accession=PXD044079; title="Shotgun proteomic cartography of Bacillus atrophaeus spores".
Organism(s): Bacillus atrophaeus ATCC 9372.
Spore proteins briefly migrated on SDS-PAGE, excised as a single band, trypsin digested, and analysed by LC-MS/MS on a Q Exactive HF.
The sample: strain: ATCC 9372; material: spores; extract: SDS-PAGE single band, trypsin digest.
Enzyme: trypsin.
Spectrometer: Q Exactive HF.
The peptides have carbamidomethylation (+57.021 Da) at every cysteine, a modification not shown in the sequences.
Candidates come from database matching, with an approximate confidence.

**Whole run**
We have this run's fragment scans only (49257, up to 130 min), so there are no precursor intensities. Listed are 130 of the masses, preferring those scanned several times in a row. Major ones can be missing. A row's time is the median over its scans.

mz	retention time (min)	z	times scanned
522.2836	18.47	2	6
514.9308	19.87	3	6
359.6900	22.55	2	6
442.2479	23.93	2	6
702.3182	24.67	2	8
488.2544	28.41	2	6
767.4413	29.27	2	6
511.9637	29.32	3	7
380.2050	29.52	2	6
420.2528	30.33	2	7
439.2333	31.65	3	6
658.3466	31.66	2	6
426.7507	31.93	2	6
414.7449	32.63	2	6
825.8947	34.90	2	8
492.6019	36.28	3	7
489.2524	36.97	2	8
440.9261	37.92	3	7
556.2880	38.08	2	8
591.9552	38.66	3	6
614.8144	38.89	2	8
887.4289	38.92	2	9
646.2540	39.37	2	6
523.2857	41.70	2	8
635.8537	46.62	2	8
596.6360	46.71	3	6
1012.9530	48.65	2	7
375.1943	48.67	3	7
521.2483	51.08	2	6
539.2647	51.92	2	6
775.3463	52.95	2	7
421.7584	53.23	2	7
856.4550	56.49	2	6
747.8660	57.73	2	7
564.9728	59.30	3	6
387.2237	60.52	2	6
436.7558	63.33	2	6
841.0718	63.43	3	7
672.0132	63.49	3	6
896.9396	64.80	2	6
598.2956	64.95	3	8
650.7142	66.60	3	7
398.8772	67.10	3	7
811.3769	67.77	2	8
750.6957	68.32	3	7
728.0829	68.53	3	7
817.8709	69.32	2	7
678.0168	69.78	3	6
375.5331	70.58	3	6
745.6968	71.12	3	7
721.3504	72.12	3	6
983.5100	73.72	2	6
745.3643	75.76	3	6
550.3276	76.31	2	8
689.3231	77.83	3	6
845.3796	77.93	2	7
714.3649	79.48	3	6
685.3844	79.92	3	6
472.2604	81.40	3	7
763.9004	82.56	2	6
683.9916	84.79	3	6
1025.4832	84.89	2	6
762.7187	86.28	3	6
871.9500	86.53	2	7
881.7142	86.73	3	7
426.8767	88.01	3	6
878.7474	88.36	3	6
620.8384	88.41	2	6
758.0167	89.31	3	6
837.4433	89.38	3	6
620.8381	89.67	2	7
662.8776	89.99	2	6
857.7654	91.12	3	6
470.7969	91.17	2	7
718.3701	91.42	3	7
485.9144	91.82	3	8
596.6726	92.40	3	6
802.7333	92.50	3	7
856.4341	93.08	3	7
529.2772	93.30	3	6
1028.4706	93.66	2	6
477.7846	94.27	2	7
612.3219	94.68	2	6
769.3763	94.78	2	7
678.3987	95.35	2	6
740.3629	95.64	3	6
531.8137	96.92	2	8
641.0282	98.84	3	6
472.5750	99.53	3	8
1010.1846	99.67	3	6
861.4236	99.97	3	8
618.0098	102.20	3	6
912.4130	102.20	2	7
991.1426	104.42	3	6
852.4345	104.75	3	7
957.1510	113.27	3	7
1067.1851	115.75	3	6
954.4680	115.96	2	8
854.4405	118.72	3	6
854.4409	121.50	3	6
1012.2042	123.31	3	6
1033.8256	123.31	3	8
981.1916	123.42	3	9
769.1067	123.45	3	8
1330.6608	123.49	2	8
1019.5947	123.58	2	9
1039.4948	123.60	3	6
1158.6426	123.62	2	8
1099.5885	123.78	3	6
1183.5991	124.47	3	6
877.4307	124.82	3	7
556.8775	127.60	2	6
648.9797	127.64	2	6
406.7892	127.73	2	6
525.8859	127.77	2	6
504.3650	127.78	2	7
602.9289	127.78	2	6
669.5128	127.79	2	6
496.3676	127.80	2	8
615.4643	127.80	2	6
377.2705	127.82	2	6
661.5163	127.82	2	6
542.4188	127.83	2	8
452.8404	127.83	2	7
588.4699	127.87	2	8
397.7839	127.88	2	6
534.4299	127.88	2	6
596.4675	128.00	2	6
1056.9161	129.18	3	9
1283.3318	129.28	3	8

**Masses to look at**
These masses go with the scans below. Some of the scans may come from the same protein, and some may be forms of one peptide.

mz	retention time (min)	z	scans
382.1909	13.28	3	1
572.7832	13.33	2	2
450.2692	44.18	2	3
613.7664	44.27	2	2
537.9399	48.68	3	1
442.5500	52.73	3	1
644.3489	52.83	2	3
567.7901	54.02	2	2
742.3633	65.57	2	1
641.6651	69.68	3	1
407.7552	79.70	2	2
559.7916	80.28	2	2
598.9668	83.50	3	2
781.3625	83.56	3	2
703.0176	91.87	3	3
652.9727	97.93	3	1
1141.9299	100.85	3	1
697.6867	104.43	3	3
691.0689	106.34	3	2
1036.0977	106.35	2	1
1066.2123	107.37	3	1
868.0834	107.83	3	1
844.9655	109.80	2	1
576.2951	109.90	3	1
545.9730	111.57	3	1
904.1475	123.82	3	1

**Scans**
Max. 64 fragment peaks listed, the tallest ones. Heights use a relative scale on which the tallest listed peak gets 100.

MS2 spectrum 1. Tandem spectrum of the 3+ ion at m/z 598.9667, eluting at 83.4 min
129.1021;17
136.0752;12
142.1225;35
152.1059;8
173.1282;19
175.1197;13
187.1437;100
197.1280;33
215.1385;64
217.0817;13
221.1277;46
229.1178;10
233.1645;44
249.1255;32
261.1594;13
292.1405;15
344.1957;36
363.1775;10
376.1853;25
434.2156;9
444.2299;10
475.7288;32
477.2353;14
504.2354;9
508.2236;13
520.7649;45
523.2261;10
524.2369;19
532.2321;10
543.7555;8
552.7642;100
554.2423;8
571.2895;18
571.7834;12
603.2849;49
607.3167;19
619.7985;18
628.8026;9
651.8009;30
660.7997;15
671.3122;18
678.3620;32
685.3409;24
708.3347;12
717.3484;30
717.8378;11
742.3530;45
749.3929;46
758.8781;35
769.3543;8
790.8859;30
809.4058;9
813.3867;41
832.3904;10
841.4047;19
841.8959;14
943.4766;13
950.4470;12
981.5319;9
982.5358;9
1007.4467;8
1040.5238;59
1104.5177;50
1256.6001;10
Top hit: ITFLDTPGHAAFTTM[Oxidation]R 99%
Peaks accounted for:
175.1197	y1
671.3122	y5
742.3530	y6
813.3867	y7
950.4470	y8
475.7288	y8^2
504.2354	y9^2
1104.5177	y10
552.7642	y10^2
603.2849	y11^2
660.7997	y12^2
717.3484	y13^2
790.8859	y14^2
841.4047	y15^2
215.1385	b2
607.3167	y5-64
749.3929	y7-64
943.4766	y9-64
1040.5238	y10-64
520.7649	y10-64^2
543.7555	y10-18^2
571.2895	y11-64^2
1256.6001	y12-64
628.8026	y12-64^2
651.8009	y12-18^2
685.3409	y13-64^2
708.3347	y13-18^2
758.8781	y14-64^2
809.4058	y15-64^2
832.3904	y15-18^2
197.1280	b2-18
344.1957	b3-18
187.1437	a2
217.0817	internal DT
229.1178	internal LD
233.1645	internal FL-28
261.1594	internal FL
292.1405	internal PGH
363.1775	internal PGHA
376.1853	internal FLD
434.2156	internal PGHAA
477.2353	internal TFLD

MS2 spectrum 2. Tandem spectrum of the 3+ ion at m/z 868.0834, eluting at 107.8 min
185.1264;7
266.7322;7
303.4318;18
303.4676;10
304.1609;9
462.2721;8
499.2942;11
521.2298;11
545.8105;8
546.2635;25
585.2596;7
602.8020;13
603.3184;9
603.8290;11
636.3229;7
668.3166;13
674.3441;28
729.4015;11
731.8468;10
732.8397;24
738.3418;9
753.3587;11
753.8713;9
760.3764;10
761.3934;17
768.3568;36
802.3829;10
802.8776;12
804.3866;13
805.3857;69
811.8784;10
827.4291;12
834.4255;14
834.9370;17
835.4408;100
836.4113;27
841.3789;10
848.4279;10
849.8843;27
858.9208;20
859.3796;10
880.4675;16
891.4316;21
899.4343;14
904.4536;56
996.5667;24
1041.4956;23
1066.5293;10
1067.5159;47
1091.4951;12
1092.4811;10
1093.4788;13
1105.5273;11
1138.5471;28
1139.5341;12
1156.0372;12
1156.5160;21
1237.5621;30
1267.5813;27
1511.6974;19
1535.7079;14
Top hit: KYNDIREGDIMEAYVMQEIER 99%
Peaks accounted for:
304.1609	y2
674.3441	y5
805.3857	y6
904.4536	y7
1067.5159	y8
1138.5471	y9
1267.5813	y10
1511.6974	y12
1041.4956	y17^2
1156.0372	y19^2
1237.5621	y20^2
521.2298	b4
1091.4951	b9
546.2635	b9^2
602.8020	b10^2
668.3166	b11^2
732.8397	b12^2
1535.7079	b13
768.3568	b13^2
849.8843	b14^2
899.4343	b15^2
1093.4788	b18^2
841.3789	b14-17^2

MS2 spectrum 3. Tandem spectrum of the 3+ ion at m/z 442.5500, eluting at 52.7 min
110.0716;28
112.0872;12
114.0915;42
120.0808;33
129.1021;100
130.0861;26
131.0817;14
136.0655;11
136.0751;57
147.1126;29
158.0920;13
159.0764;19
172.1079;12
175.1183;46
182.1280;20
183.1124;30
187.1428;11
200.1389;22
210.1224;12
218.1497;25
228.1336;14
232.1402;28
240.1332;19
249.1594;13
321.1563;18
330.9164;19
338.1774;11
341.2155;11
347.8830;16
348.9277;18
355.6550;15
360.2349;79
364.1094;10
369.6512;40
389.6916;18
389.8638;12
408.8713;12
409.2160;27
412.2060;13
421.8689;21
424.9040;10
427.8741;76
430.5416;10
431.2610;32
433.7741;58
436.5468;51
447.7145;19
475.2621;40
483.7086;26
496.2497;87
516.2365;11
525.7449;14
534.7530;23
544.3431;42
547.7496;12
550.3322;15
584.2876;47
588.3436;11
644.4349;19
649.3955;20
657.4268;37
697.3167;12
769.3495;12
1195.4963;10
Top hit: GTVIEAELDKGR + a calcium ion in place of two protons (+37.947 Da) (site open) 90%
Peaks accounted for:
175.1183	y1
232.1402	y2
360.2349	y3
475.2621	y4
588.3436	y5
534.7530	y9^2
584.2876	y10^2
389.8638	y10^3
159.0764	b2
547.7496	b10^2
158.0920	y1-17
172.1079	y3-17^2
525.7449	y9-18^2
240.1332	b3-18
131.0817	a2
436.5468	precursor-18^3
112.0872	Imm-R-17

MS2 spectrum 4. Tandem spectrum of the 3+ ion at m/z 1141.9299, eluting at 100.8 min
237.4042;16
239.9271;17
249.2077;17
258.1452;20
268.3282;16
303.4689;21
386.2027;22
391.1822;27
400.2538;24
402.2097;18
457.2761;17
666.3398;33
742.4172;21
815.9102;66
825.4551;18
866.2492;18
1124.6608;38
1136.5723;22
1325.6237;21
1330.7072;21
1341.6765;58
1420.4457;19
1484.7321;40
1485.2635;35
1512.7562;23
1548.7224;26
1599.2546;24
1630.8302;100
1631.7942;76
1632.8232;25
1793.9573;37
Top hit: VKTAGPSTPVEITGLNEVPHAGDQFLVFKDEK 60%
Peaks accounted for:
391.1822	y3
666.3398	y5
1630.8302	y14
815.9102	y14^2
1341.6765	y24^2
1512.7562	y28^2
400.2538	b4
457.2761	b5
742.4172	b8
1793.9573	b18
258.1452	y2-18
386.2027	internal TGLN

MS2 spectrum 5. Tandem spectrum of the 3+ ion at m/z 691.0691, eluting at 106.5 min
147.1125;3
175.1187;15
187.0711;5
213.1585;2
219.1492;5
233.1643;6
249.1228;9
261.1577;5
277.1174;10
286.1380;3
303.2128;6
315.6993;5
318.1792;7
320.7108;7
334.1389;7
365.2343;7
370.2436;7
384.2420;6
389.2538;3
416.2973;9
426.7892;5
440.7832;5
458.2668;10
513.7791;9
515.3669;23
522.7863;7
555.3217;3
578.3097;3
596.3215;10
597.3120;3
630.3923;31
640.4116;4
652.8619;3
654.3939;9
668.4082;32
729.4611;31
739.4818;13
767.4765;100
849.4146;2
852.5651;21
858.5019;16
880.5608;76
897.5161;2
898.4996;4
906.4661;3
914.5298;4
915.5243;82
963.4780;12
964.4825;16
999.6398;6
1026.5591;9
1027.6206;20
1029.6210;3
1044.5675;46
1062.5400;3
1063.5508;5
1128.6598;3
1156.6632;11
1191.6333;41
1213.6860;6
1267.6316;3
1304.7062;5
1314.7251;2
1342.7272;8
Top hit: LIRDGIVIFEGEVDVLKR 99%
Peaks accounted for:
175.1187	y1
303.2128	y2
416.2973	y3
515.3669	y4
630.3923	y5
315.6993	y5^2
729.4611	y6
365.2343	y6^2
858.5019	y7
915.5243	y8
458.2668	y8^2
1044.5675	y9
522.7863	y9^2
1191.6333	y10
596.3215	y10^2
652.8619	y11^2
555.3217	b5
668.4082	b6
767.4765	b7
384.2420	b7^2
880.5608	b8
440.7832	b8^2
1027.6206	b9
1156.6632	b10
1213.6860	b11
1342.7272	b12
897.5161	y8-18
898.4996	y8-17
1026.5591	y9-18
513.7791	y9-18^2
640.4116	a6
739.4818	a7
852.5651	a8
999.6398	a9
187.0711	internal EG
213.1585	internal IV
233.1643	internal IF-28
249.1228	internal FE-28
261.1577	internal IF
277.1174	internal FE
286.1380	internal DGI
334.1389	internal FEG

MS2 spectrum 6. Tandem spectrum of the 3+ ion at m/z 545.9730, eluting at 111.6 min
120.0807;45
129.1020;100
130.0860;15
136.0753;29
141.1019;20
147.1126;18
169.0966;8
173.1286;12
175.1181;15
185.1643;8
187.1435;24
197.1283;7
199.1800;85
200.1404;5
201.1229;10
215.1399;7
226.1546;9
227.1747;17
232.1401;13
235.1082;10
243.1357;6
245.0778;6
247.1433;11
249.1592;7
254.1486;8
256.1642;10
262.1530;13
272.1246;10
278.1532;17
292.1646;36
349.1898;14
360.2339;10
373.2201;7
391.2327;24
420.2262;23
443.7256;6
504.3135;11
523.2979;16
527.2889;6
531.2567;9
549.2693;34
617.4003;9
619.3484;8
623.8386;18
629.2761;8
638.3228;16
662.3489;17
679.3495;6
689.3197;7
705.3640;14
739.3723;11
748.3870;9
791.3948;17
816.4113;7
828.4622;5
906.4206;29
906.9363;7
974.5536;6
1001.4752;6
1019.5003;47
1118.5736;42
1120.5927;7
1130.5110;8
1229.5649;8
Top hit: IIYKVIDEIEAAMK 99%
Peaks accounted for:
147.1126	y1
278.1532	y2
349.1898	y3
420.2262	y4
549.2693	y5
662.3489	y6
791.3948	y7
906.4206	y8
1019.5003	y9
1118.5736	y10
623.8386	y11^2
705.3640	y12^2
227.1747	b2
617.4003	b5
974.5536	b8
129.1020	y1-18
130.0860	y1-17
531.2567	y5-18
199.1800	a2
215.1399	internal EI-28
243.1357	internal EI
245.0778	internal DE
272.1246	internal EAA
292.1646	internal YK
391.2327	internal YKV
504.3135	internal IYKV
136.0753	Imm-Y

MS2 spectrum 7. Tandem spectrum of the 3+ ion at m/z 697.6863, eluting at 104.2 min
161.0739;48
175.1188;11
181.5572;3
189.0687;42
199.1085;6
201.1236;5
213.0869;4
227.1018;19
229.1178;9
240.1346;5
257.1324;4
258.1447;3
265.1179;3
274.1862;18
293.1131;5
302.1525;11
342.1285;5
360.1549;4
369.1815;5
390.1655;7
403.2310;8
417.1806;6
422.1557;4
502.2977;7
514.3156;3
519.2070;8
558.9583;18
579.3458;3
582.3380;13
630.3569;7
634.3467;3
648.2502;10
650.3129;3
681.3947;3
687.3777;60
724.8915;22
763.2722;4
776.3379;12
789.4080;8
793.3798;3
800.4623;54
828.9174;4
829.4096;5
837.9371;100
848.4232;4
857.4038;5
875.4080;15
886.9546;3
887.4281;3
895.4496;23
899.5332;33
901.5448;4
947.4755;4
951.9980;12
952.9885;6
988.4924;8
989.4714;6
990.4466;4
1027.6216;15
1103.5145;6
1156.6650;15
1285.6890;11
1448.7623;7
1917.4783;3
Top hit: GMLDPEYEEKVIGQVEVR 99%
Peaks accounted for:
175.1188	y1
274.1862	y2
403.2310	y3
502.2977	y4
630.3569	y5
687.3777	y6
800.4623	y7
899.5332	y8
1027.6216	y9
514.3156	y9^2
1156.6650	y10
1448.7623	y12
724.8915	y12^2
789.4080	y13^2
837.9371	y14^2
895.4496	y15^2
951.9980	y16^2
189.0687	b2
302.1525	b3
417.1806	b4
634.3467	y11-18^2
161.0739	a2
199.1085	internal PE-28
201.1236	internal LD-28
213.0869	internal DP
227.1018	internal PE
229.1178	internal LD
240.1346	internal EK-18
258.1447	internal EK
265.1179	internal EY-28
293.1131	internal EY
342.1285	internal DPE
390.1655	internal PEY
422.1557	internal EYE
519.2070	internal PEYE
648.2502	internal PEYEE

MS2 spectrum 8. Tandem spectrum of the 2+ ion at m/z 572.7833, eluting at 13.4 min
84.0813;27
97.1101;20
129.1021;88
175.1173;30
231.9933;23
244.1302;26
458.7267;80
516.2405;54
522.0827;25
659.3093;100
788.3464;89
Top hit: IDKESANPDR 99%
Peaks accounted for:
175.1173	y1
659.3093	y6
788.3464	y7
458.7267	y8^2
516.2405	y9^2
244.1302	internal DK
84.0813	Imm-K-17

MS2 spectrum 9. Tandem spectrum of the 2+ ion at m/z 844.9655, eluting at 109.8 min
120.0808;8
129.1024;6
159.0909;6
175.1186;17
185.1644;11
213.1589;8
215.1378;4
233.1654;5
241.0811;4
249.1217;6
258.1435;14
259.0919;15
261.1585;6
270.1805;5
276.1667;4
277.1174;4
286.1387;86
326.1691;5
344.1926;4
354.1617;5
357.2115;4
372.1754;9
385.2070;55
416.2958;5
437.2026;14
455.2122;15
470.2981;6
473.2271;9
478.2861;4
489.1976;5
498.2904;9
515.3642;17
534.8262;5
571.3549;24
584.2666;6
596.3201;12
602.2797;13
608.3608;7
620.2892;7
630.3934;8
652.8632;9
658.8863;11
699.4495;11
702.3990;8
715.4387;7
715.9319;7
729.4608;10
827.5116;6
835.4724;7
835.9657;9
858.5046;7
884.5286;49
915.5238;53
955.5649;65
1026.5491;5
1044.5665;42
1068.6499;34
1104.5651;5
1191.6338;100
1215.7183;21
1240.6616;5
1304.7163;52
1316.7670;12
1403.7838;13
Against scan 5, this peptide measures about 382.27 Da lighter. Shared peaks include that scan's y5, y6, y7, y8, y9, y10, y10^2 and y11^2. Moved by the same mass: scan 5's b6 to 286.1387 (b3 here), b7 to 385.2070 (b4 here), b8 to 498.2904 (b5 here).
Top hit: DGIVIFEGEVDVLKR 99%
Peaks accounted for:
175.1186	y1
416.2958	y3
515.3642	y4
630.3934	y5
729.4608	y6
858.5046	y7
915.5238	y8
1044.5665	y9
1191.6338	y10
596.3201	y10^2
1304.7163	y11
652.8632	y11^2
1403.7838	y12
702.3990	y12^2
286.1387	b3
385.2070	b4
498.2904	b5
1026.5491	y9-18
258.1435	a3
357.2115	a4
470.2981	a5
185.1644	internal IV-28
213.1589	internal IV
233.1654	internal IF-28
249.1217	internal FE-28
261.1585	internal IF
270.1805	internal GIV
277.1174	internal FE
120.0808	Imm-F

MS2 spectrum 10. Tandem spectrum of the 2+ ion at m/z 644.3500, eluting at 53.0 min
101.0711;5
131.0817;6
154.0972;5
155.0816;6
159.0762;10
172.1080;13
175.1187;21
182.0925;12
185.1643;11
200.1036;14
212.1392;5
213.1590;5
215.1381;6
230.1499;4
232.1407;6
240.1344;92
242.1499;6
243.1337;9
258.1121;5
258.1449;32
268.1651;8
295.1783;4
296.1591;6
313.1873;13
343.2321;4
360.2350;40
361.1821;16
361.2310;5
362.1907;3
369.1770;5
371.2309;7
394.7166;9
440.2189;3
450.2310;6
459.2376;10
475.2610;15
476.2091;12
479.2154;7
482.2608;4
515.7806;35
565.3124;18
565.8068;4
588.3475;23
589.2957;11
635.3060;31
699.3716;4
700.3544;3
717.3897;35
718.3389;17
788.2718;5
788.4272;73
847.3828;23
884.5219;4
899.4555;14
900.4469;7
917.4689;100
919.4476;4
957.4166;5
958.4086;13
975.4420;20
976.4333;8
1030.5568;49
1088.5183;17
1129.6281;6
Compared with scan 3, the neutral mass is about 37.94 Da lighter. The peaks in common include that scan's b2, y1, y2, y3, y4 and y5. Moved by the same mass, divided by the ion's charge: that scan's y9^2 to 515.7806, y10^2 to 565.3124.
Top hit: GTVIEAELDKGR 99%
Peaks accounted for:
175.1187	y1
232.1407	y2
360.2350	y3
475.2610	y4
588.3475	y5
717.3897	y6
788.4272	y7
394.7166	y7^2
917.4689	y8
459.2376	y8^2
1030.5568	y9
515.7806	y9^2
1129.6281	y10
565.3124	y10^2
159.0762	b2
258.1449	b3
371.2309	b4
700.3544	b7
699.3716	y6-18
899.4555	y8-18
900.4469	y8-17
450.2310	y8-18^2
240.1344	b3-18
482.2608	b5-18
131.0817	a2
230.1499	a3
343.2321	a4
185.1643	internal VI-28
213.1590	internal VI
215.1381	internal IE-28
243.1337	internal IE
Probably co-isolated: QAIQEEIDADR (2+, m/z 644.32): b2 200.1036, b3 313.1873, y3 361.1821, y4 476.2091, y5 589.2957, y6 718.3389, y7 847.3828, y8 975.4420, y9 1088.5183

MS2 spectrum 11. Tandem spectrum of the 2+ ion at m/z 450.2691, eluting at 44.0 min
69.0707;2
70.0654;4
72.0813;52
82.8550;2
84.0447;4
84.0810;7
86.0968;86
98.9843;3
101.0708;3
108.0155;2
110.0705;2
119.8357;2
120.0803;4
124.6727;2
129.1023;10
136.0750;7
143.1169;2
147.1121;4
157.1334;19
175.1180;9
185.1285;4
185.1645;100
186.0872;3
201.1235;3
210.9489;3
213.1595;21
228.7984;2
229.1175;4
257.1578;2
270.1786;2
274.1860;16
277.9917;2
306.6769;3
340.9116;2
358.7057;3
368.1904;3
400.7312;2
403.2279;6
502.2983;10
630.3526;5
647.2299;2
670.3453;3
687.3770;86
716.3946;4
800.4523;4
Relative to scan 7, the neutral mass is about 1191.51 Da lighter. The peaks in common include scan 7's y1, y2, y3, y4, y5, y6 and y7.
Top hit: VIGQVEVR 99%
Peaks accounted for:
175.1180	y1
274.1860	y2
403.2279	y3
502.2983	y4
630.3526	y5
687.3770	y6
800.4523	y7
400.7312	y7^2
213.1595	b2
270.1786	b3
257.1578	y2-17
306.6769	y5-18^2
670.3453	y6-17
185.1645	a2
186.0872	internal GQ
201.1235	internal VE-28
229.1175	internal VE
72.0813	Imm-V
84.0447	Imm-E-18
86.0968	Imm-L/I
101.0708	Imm-Q

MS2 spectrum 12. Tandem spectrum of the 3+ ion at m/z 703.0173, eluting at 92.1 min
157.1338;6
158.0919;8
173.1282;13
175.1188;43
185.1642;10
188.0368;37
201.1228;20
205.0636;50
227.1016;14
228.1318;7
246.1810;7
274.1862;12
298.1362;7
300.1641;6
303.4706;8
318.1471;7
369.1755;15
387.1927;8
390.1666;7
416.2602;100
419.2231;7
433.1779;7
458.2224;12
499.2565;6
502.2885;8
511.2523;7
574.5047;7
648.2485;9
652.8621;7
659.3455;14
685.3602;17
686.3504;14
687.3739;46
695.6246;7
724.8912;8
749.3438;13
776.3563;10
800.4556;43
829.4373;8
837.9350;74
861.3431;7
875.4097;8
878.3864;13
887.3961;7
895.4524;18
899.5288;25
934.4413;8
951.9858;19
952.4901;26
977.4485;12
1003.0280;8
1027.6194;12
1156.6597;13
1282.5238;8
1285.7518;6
Compared with scan 7, the neutral mass is about 15.99 Da heavier. The peaks in common include scan 7's y7, y8, y9, y10, y12^2, y14^2, y15^2 and y16^2. Shifted by that mass: scan 7's b2 to 205.0636, b3 to 318.1471, b4 to 433.1779.
Top hit: GM[Oxidation]LDPEYEEKVIGQVEVR 99%
Peaks accounted for:
175.1188	y1
274.1862	y2
502.2885	y4
687.3739	y6
800.4556	y7
899.5288	y8
1027.6194	y9
1156.6597	y10
724.8912	y12^2
837.9350	y14^2
895.4524	y15^2
951.9858	y16^2
205.0636	b2
318.1471	b3
433.1779	b4
158.0919	y1-17
829.4373	y14-17^2
369.1755	b4-64
227.1016	internal PE
228.1318	internal QV
390.1666	internal PEY
648.2485	internal PEYEE
952.4901	y16^2 M+1

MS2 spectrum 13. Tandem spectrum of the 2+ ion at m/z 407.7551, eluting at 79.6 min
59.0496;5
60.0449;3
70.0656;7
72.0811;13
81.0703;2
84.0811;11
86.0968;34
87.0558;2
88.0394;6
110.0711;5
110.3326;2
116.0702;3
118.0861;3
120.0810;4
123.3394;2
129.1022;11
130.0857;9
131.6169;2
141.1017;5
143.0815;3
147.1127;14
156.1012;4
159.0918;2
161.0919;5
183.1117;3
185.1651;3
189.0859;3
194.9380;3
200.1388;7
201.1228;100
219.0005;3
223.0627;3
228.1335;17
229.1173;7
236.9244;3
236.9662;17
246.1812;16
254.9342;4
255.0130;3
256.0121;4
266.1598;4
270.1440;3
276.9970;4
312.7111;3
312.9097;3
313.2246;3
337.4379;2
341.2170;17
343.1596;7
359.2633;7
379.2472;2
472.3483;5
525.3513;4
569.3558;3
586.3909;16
Top hit: DINLIVK 99%
Peaks accounted for:
147.1127	y1
246.1812	y2
359.2633	y3
472.3483	y4
586.3909	y5
229.1173	b2
343.1596	b3
129.1022	y1-18
130.0857	y1-17
88.0394	a1
201.1228	a2
200.1388	internal IN-28
228.1335	internal IN
341.2170	internal INL
72.0811	Imm-V
84.0811	Imm-K-17
86.0968	Imm-L/I
87.0558	Imm-N

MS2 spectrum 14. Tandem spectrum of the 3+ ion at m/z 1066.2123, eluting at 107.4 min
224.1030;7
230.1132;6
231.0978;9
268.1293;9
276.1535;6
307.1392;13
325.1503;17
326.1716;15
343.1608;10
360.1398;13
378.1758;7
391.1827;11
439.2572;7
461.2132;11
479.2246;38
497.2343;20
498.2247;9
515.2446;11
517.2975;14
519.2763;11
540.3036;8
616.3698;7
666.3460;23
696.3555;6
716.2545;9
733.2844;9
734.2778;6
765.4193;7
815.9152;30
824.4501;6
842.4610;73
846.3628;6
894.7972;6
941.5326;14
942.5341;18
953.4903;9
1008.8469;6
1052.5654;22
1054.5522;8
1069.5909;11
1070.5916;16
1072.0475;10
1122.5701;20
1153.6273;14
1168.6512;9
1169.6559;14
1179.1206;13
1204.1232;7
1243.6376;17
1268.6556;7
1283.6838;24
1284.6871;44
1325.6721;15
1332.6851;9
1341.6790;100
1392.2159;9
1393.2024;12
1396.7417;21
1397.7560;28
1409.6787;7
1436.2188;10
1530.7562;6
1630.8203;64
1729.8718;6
Top hit: TAGPSTPVEITGLNEVPHAGDQFLVFKDEK 99%
Peaks accounted for:
276.1535	y2
391.1827	y3
519.2763	y4
666.3460	y5
765.4193	y6
1153.6273	y9
1268.6556	y10
1325.6721	y11
1630.8203	y14
815.9152	y14^2
1729.8718	y15
1072.0475	y19^2
1122.5701	y20^2
1179.1206	y21^2
1243.6376	y22^2
1341.6790	y24^2
1392.2159	y25^2
1008.8469	y28^3
230.1132	b3
515.2446	b6
953.4903	b10
1054.5522	b11
1332.6851	y24-18^2
497.2343	b6-18
325.1503	internal NEV-18
326.1716	internal PVE
343.1608	internal NEV
439.2572	internal PVEI
540.3036	internal PVEIT
Probably co-isolated: TEEMNQIDVQVPEVGDVVK (2+, m/z 1065.03): b2 231.0978, b3 360.1398, y5 517.2975, y6 616.3698, b6 733.2844, y8 842.4610, b7 846.3628, y9 941.5326, y10 1069.5909, y11 1168.6512, y12 1283.6838

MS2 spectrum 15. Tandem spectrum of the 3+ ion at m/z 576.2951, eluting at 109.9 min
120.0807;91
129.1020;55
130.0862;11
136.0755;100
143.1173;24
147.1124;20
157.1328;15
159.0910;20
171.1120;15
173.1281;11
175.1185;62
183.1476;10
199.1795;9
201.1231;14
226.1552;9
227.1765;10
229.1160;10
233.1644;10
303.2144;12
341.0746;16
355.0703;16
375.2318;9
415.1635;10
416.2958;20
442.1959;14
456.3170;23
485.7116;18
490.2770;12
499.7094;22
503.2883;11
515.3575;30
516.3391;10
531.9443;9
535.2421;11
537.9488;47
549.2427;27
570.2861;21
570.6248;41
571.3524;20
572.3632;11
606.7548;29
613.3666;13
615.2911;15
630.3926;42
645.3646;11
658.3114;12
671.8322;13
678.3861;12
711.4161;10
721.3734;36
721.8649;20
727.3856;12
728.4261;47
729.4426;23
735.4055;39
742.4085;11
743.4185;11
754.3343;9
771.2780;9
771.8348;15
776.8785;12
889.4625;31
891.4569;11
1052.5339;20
Relative to scan 9, the neutral mass is about 37.95 Da heavier. Recurring here: scan 9's y1, y3, y4 and y5. Shifted by that mass, divided by the ion's charge: scan 9's y10^2 to 615.2911, y11^2 to 671.8322, y12^2 to 721.3734.
Top hit: DGIVIFEGEVDVLKR, carrying a calcium ion in place of two protons (+37.947 Da) at an undetermined site 90%
Peaks accounted for:
175.1185	y1
303.2144	y2
416.2958	y3
515.3575	y4
630.3926	y5
615.2911	y10^2
671.8322	y11^2
721.3734	y12^2
537.9488	y14^3
645.3646	b6
776.8785	b14^2
613.3666	y5-17
570.2861	precursor-18^3
570.6248	precursor-17^3
120.0807	Imm-F

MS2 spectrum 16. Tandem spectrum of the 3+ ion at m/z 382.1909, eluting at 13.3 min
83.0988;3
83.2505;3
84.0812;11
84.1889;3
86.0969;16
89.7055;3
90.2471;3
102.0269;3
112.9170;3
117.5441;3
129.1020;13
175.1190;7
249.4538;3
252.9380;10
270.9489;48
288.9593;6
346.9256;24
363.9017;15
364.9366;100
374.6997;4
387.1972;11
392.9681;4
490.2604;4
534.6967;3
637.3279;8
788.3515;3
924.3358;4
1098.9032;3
Top hit: IDKESANPDR 90%
Peaks accounted for:
175.1190	y1
387.1972	y3
788.3515	y7
84.0812	Imm-K-17
86.0969	Imm-L/I

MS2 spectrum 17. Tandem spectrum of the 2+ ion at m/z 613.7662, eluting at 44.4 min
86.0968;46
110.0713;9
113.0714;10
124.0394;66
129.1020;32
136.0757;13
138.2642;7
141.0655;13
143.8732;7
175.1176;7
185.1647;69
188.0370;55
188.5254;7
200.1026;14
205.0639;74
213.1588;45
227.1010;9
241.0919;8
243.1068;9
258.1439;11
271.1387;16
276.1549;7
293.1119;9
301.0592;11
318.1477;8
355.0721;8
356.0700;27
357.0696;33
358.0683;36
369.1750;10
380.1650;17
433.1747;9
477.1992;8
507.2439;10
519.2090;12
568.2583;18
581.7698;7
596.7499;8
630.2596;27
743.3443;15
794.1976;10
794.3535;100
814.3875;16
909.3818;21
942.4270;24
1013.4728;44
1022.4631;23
Relative to scan 12, this peptide measures about 880.51 Da lighter. Shared peaks include that scan's b2, b3 and b4. Moved by the same mass: scan 12's y10 to 276.1549 (y2 here).
Top hit: GM[Oxidation]LDPEYEEK 99%
Peaks accounted for:
276.1549	y2
568.2583	y4
794.3535	y6
909.3818	y7
1022.4631	y8
205.0639	b2
318.1477	b3
433.1747	b4
129.1020	y1-18
258.1439	y2-18
141.0655	b2-64
369.1750	b4-64
581.7698	precursor-64^2
519.2090	internal PEYE
86.0968	Imm-L/I
136.0757	Imm-Y
Probably co-isolated: VLAGAAISYHHS (2+, m/z 613.32): b2 213.1588, y2 243.1068, y3 380.1650, y5 630.2596, y6 743.3443, y7 814.3875, y10 1013.4728

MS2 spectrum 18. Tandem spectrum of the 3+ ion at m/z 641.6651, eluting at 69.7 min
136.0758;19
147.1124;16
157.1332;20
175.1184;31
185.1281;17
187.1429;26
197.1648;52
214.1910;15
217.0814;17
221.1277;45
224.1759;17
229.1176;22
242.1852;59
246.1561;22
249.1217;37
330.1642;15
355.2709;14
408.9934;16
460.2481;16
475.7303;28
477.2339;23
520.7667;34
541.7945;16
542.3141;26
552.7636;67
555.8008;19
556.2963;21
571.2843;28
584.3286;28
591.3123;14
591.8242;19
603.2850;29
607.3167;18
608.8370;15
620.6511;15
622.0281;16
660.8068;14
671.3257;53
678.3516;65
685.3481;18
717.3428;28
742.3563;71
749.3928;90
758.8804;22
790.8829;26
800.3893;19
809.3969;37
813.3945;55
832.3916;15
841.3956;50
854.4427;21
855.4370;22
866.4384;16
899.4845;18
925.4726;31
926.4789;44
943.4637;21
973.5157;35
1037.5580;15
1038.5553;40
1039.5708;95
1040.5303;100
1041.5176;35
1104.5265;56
Compared with scan 1, the neutral mass is about 128.10 Da heavier. The peaks in common include that scan's y8^2, y10, y10^2, y11^2, y12^2, y13^2, y14^2 and y15^2.
Top hit: KITFLDTPGHAAFTTM[Oxidation]R 99%
Peaks accounted for:
175.1184	y1
671.3257	y5
742.3563	y6
813.3945	y7
475.7303	y8^2
1104.5265	y10
552.7636	y10^2
603.2850	y11^2
660.8068	y12^2
717.3428	y13^2
790.8829	y14^2
841.3956	y15^2
242.1852	b2
555.8008	b10^2
591.3123	b11^2
460.2481	y4-64
607.3167	y5-64
749.3928	y7-64
1040.5303	y10-64
520.7667	y10-64^2
685.3481	y13-64^2
758.8804	y14-64^2
832.3916	y15-18^2
224.1759	b2-18
899.4845	b8-17
866.4384	b16-17^2
214.1910	a2
330.1642	internal LDT
477.2339	internal TFLD

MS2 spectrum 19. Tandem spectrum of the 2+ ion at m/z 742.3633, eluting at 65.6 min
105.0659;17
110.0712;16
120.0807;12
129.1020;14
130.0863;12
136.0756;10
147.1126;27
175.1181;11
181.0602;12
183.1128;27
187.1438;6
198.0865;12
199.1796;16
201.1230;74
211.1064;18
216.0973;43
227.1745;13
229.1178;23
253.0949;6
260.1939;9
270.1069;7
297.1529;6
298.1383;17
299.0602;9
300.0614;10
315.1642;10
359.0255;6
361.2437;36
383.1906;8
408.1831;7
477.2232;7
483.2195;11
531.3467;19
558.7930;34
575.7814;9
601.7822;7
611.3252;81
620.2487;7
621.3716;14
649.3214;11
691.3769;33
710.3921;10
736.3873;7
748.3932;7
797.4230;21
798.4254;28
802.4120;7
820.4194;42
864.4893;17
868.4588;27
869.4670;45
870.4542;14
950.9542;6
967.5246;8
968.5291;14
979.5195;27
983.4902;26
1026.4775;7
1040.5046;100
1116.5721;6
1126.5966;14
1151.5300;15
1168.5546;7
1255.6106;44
Top hit: EVSQGYECGITIK 90%
Peaks accounted for:
147.1126	y1
260.1939	y2
361.2437	y3
531.3467	y5
691.3769	y6
820.4194	y7
983.4902	y8
1040.5046	y9
1168.5546	y10
1255.6106	y11
229.1178	b2
129.1020	y1-18
130.0863	y1-17
802.4120	y7-18
1151.5300	y10-17
575.7814	y10-18^2
211.1064	b2-18
298.1383	b3-18
483.2195	b5-18
201.1230	a2
198.0865	internal SQ-18
216.0973	internal SQ
297.1529	internal VSQ-18
315.1642	internal VSQ
136.0756	Imm-Y
Probably co-isolated: ILEGTVASVPPQGGR (2+, m/z 740.91): y1 175.1181, b2 227.1745, y6 611.3252, y7 710.3921, y8 797.4230, y9 868.4588, y10 967.5246

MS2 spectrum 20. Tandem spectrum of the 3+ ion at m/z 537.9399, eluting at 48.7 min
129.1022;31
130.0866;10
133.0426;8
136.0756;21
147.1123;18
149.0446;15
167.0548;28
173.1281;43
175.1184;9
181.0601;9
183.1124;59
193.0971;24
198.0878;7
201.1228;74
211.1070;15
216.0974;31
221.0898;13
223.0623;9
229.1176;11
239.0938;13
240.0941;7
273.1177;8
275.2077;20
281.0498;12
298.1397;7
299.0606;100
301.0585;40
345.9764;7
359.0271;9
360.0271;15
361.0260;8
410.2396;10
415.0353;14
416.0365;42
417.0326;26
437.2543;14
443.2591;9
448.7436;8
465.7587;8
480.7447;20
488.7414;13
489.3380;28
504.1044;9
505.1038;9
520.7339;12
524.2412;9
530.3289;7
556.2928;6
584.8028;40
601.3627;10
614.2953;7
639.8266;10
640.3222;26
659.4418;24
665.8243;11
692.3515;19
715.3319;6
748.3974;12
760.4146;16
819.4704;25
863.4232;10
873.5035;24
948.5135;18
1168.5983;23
Relative to scan 19, this peptide measures about 128.09 Da heavier. Shared peaks include that scan's b2 and y1. Shifted by that mass: that scan's y3 to 489.3380 (y4 here), y5 to 659.4418 (y6 here), y6 to 819.4704 (y7 here), y7 to 948.5135 (y8 here), y9 to 1168.5983 (y10 here).
Top hit: EVSQGYECGITIKK 99%
Peaks accounted for:
147.1123	y1
275.2077	y2
489.3380	y4
659.4418	y6
819.4704	y7
410.2396	y7^2
948.5135	y8
556.2928	y9^2
1168.5983	y10
584.8028	y10^2
692.3515	y12^2
229.1176	b2
129.1022	y1-18
130.0866	y1-17
465.7587	y8-18^2
639.8266	y11-18^2
640.3222	y11-17^2
211.1070	b2-18
298.1397	b3-18
201.1228	a2
273.1177	internal SQG
133.0426	Imm-C(cam)
136.0756	Imm-Y

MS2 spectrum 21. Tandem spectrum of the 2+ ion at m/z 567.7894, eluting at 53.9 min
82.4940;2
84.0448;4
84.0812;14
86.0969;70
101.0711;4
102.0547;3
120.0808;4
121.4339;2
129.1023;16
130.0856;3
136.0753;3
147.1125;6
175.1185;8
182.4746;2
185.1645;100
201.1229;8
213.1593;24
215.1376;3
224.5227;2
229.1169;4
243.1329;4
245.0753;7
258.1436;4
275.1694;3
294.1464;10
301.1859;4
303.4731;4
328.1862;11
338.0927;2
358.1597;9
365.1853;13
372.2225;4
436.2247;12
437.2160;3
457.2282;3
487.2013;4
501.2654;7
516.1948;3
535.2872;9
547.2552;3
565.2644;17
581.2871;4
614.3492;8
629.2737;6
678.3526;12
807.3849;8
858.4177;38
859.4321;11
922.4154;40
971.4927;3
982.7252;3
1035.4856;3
Top hit: VIDEIEAAM[Oxidation]K 99%
Peaks accounted for:
147.1125	y1
294.1464	y2
365.1853	y3
436.2247	y4
565.2644	y5
678.3526	y6
807.3849	y7
922.4154	y8
213.1593	b2
328.1862	b3
457.2282	b4
129.1023	y1-18
130.0856	y1-17
301.1859	y3-64
372.2225	y4-64
501.2654	y5-64
547.2552	y5-18
614.3492	y6-64
858.4177	y8-64
185.1645	a2
201.1229	internal ID-28
215.1376	internal EI-28
229.1169	internal ID
243.1329	internal EI
245.0753	internal DE
358.1597	internal IDE
487.2013	internal DEIE
84.0448	Imm-E-18
84.0812	Imm-K-17
86.0969	Imm-L/I
102.0547	Imm-E

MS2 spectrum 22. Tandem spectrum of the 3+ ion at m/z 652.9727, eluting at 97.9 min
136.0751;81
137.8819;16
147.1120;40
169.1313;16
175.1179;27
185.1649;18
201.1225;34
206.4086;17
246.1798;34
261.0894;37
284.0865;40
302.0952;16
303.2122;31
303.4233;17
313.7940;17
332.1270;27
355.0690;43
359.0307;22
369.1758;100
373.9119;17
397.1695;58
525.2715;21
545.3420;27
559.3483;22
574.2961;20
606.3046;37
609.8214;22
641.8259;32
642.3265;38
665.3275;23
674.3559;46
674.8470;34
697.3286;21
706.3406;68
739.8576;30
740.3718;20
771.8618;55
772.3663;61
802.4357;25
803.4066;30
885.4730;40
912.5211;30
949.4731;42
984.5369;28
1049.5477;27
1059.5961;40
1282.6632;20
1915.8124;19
Top hit: EGDIMEAYVM[Oxidation]QEIERK 99%
Peaks accounted for:
147.1120	y1
303.2122	y2
545.3420	y4
802.4357	y6
949.4731	y7
606.3046	y9^2
641.8259	y10^2
706.3406	y11^2
771.8618	y12^2
302.0952	b3
885.4730	y7-64
984.5369	y8-64
609.8214	y10-64^2
697.3286	y11-18^2
284.0865	b3-18
397.1695	b4-18
332.1270	internal MEA
136.0751	Imm-Y
642.3265	y10^2 M+1
772.3663	y12^2 M+1

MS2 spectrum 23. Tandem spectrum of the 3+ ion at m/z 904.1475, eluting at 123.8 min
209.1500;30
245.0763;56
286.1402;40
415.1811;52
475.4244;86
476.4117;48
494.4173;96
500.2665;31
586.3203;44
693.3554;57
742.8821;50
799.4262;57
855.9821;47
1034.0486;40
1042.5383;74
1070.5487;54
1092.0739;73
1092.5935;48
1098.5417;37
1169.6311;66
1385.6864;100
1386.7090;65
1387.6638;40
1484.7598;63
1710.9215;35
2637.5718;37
Top hit: GIDELVEMILLVSEVEELKANPNR 90%
Peaks accounted for:
500.2665	y4
1070.5487	y9
1169.6311	y10
1385.6864	y12
693.3554	y12^2
1484.7598	y13
742.8821	y13^2
799.4262	y14^2
1710.9215	y15
855.9821	y15^2
1042.5383	y18^2
1092.0739	y19^2
286.1402	b3
415.1811	b4
1034.0486	y18-17^2
245.0763	internal DE

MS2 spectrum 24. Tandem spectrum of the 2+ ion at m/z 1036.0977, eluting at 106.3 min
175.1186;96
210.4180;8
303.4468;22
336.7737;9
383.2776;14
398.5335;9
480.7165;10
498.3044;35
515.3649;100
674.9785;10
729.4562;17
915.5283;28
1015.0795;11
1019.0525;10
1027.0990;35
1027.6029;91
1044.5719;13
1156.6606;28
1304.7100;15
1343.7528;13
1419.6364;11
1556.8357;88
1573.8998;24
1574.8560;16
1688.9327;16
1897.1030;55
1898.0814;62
The same neutral mass as scan 5, at another charge and at about the same time. Shared peaks include that scan's b10, y1, y4, y6, y8 and y9.
Top hit: LIRDGIVIFEGEVDVLKR 90%
Peaks accounted for:
175.1186	y1
515.3649	y4
729.4562	y6
915.5283	y8
1044.5719	y9
1304.7100	y11
1573.8998	y14
1688.9327	y15
383.2776	b3
498.3044	b4
1156.6606	b10
1556.8357	b14
1897.1030	b17
1027.0990	precursor-18^2
1027.6029	precursor-17^2

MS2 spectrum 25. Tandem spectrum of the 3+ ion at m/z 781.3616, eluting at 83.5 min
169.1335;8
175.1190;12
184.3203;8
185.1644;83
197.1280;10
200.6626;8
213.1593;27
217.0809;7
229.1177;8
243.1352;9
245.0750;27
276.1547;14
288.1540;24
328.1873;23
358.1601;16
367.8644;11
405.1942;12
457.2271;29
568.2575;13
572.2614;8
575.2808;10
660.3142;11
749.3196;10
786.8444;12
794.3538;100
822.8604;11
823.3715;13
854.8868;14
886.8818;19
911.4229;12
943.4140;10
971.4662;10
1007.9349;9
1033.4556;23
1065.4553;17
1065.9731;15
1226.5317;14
Relative to scan 17, the neutral mass is about 1115.55 Da heavier. Recurring here: that scan's y2, y4 and y6.
Top hit: VIDEIEAAM[Oxidation]KGM[Oxidation]LDPEYEEK 99%
Peaks accounted for:
276.1547	y2
405.1942	y3
568.2575	y4
794.3538	y6
1226.5317	y10
786.8444	y13^2
886.8818	y15^2
943.4140	y16^2
1007.9349	y17^2
1065.4553	y18^2
213.1593	b2
328.1873	b3
457.2271	b4
854.8868	y15-64^2
911.4229	y16-64^2
1033.4556	y18-64^2
185.1644	a2
217.0809	internal DE-28
229.1177	internal ID
245.0750	internal DE
358.1601	internal IDE

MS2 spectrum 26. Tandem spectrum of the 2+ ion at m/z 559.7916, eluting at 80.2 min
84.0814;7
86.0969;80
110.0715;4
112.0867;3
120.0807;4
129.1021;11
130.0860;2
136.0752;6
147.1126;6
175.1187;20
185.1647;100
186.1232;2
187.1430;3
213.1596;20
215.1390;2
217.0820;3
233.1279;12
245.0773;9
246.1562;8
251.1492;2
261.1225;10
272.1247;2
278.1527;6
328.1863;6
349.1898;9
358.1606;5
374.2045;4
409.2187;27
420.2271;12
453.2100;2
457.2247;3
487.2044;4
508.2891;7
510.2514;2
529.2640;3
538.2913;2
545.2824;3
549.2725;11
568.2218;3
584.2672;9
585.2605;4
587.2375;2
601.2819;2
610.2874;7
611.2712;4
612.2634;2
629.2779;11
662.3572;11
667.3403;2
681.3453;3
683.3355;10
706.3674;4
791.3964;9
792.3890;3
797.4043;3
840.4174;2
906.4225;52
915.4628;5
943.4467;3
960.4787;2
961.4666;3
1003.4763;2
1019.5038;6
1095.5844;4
Against scan 21, this peptide measures about 16.00 Da lighter. The peaks in common include scan 21's b2, b3, b4 and y1. Shifted by that mass: scan 21's y2 to 278.1527, y3 to 349.1898, y4 to 420.2271, y5 to 549.2725, y6 to 662.3572.
Top hit: VIDEIEAAMK 99%
Peaks accounted for:
147.1126	y1
278.1527	y2
349.1898	y3
420.2271	y4
549.2725	y5
662.3572	y6
791.3964	y7
906.4225	y8
1019.5038	y9
510.2514	y9^2
213.1596	b2
328.1863	b3
457.2247	b4
129.1021	y1-18
130.0860	y1-17
681.3453	b6-18
185.1647	a2
217.0820	internal DE-28
245.0773	internal DE
272.1247	internal EAA
358.1606	internal IDE
487.2044	internal DEIE
84.0814	Imm-K-17
86.0969	Imm-L/I

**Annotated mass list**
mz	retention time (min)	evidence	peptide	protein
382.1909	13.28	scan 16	IDKESANPDR	infB
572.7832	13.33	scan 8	IDKESANPDR	infB
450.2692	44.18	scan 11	VIGQVEVR	infB
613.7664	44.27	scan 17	GM[Oxidation]LDPEYEEK	infB
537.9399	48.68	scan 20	EVSQGYECGITIKK	infB
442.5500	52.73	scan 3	GTVIEAELDKGR with a calcium ion in place of two protons (+37.947 Da); the site is not settled	infB
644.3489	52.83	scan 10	GTVIEAELDKGR	infB
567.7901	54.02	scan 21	VIDEIEAAM[Oxidation]K	infB
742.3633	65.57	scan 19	EVSQGYECGITIK	infB
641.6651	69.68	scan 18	KITFLDTPGHAAFTTM[Oxidation]R	infB
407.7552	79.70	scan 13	DINLIVK	infB
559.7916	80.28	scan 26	VIDEIEAAMK	infB
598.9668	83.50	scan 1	ITFLDTPGHAAFTTM[Oxidation]R	infB
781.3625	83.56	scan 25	VIDEIEAAM[Oxidation]KGM[Oxidation]LDPEYEEK	infB
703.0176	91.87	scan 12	GM[Oxidation]LDPEYEEKVIGQVEVR	infB
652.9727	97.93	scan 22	EGDIMEAYVM[Oxidation]QEIERK	infB
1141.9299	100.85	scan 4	VKTAGPSTPVEITGLNEVPHAGDQFLVFKDEK (uncertain)	infB, if the peptide is right
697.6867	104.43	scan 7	GMLDPEYEEKVIGQVEVR	infB
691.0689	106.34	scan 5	LIRDGIVIFEGEVDVLKR	infB
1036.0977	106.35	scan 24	LIRDGIVIFEGEVDVLKR	infB
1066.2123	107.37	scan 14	TAGPSTPVEITGLNEVPHAGDQFLVFKDEK	infB
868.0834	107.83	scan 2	KYNDIREGDIMEAYVMQEIER	infB
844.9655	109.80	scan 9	DGIVIFEGEVDVLKR	infB
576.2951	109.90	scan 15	DGIVIFEGEVDVLKR and a calcium ion in place of two protons (+37.947 Da), position not fixed by the fragments	infB
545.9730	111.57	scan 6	IIYKVIDEIEAAMK	infB
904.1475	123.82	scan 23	GIDELVEMILLVSEVEELKANPNR	infB

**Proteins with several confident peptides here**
- Scans 1, 2, 3, 5, 6, 7, 8, 9, 10, 11, 12, 13, 14, 15, 16, 17, 18, 19, 20, 21, 22, 23, 24, 25 and 26: 19 peptides of Translation initiation factor IF-2 (infB, A0ABM5LWF1). These scans cover residues 271-287, 332-341, 372-395, 399-410, 451-480, 520-526, 602-633, 662-679 and 686-720 of its 720 residues. Scan 4 may belong here too.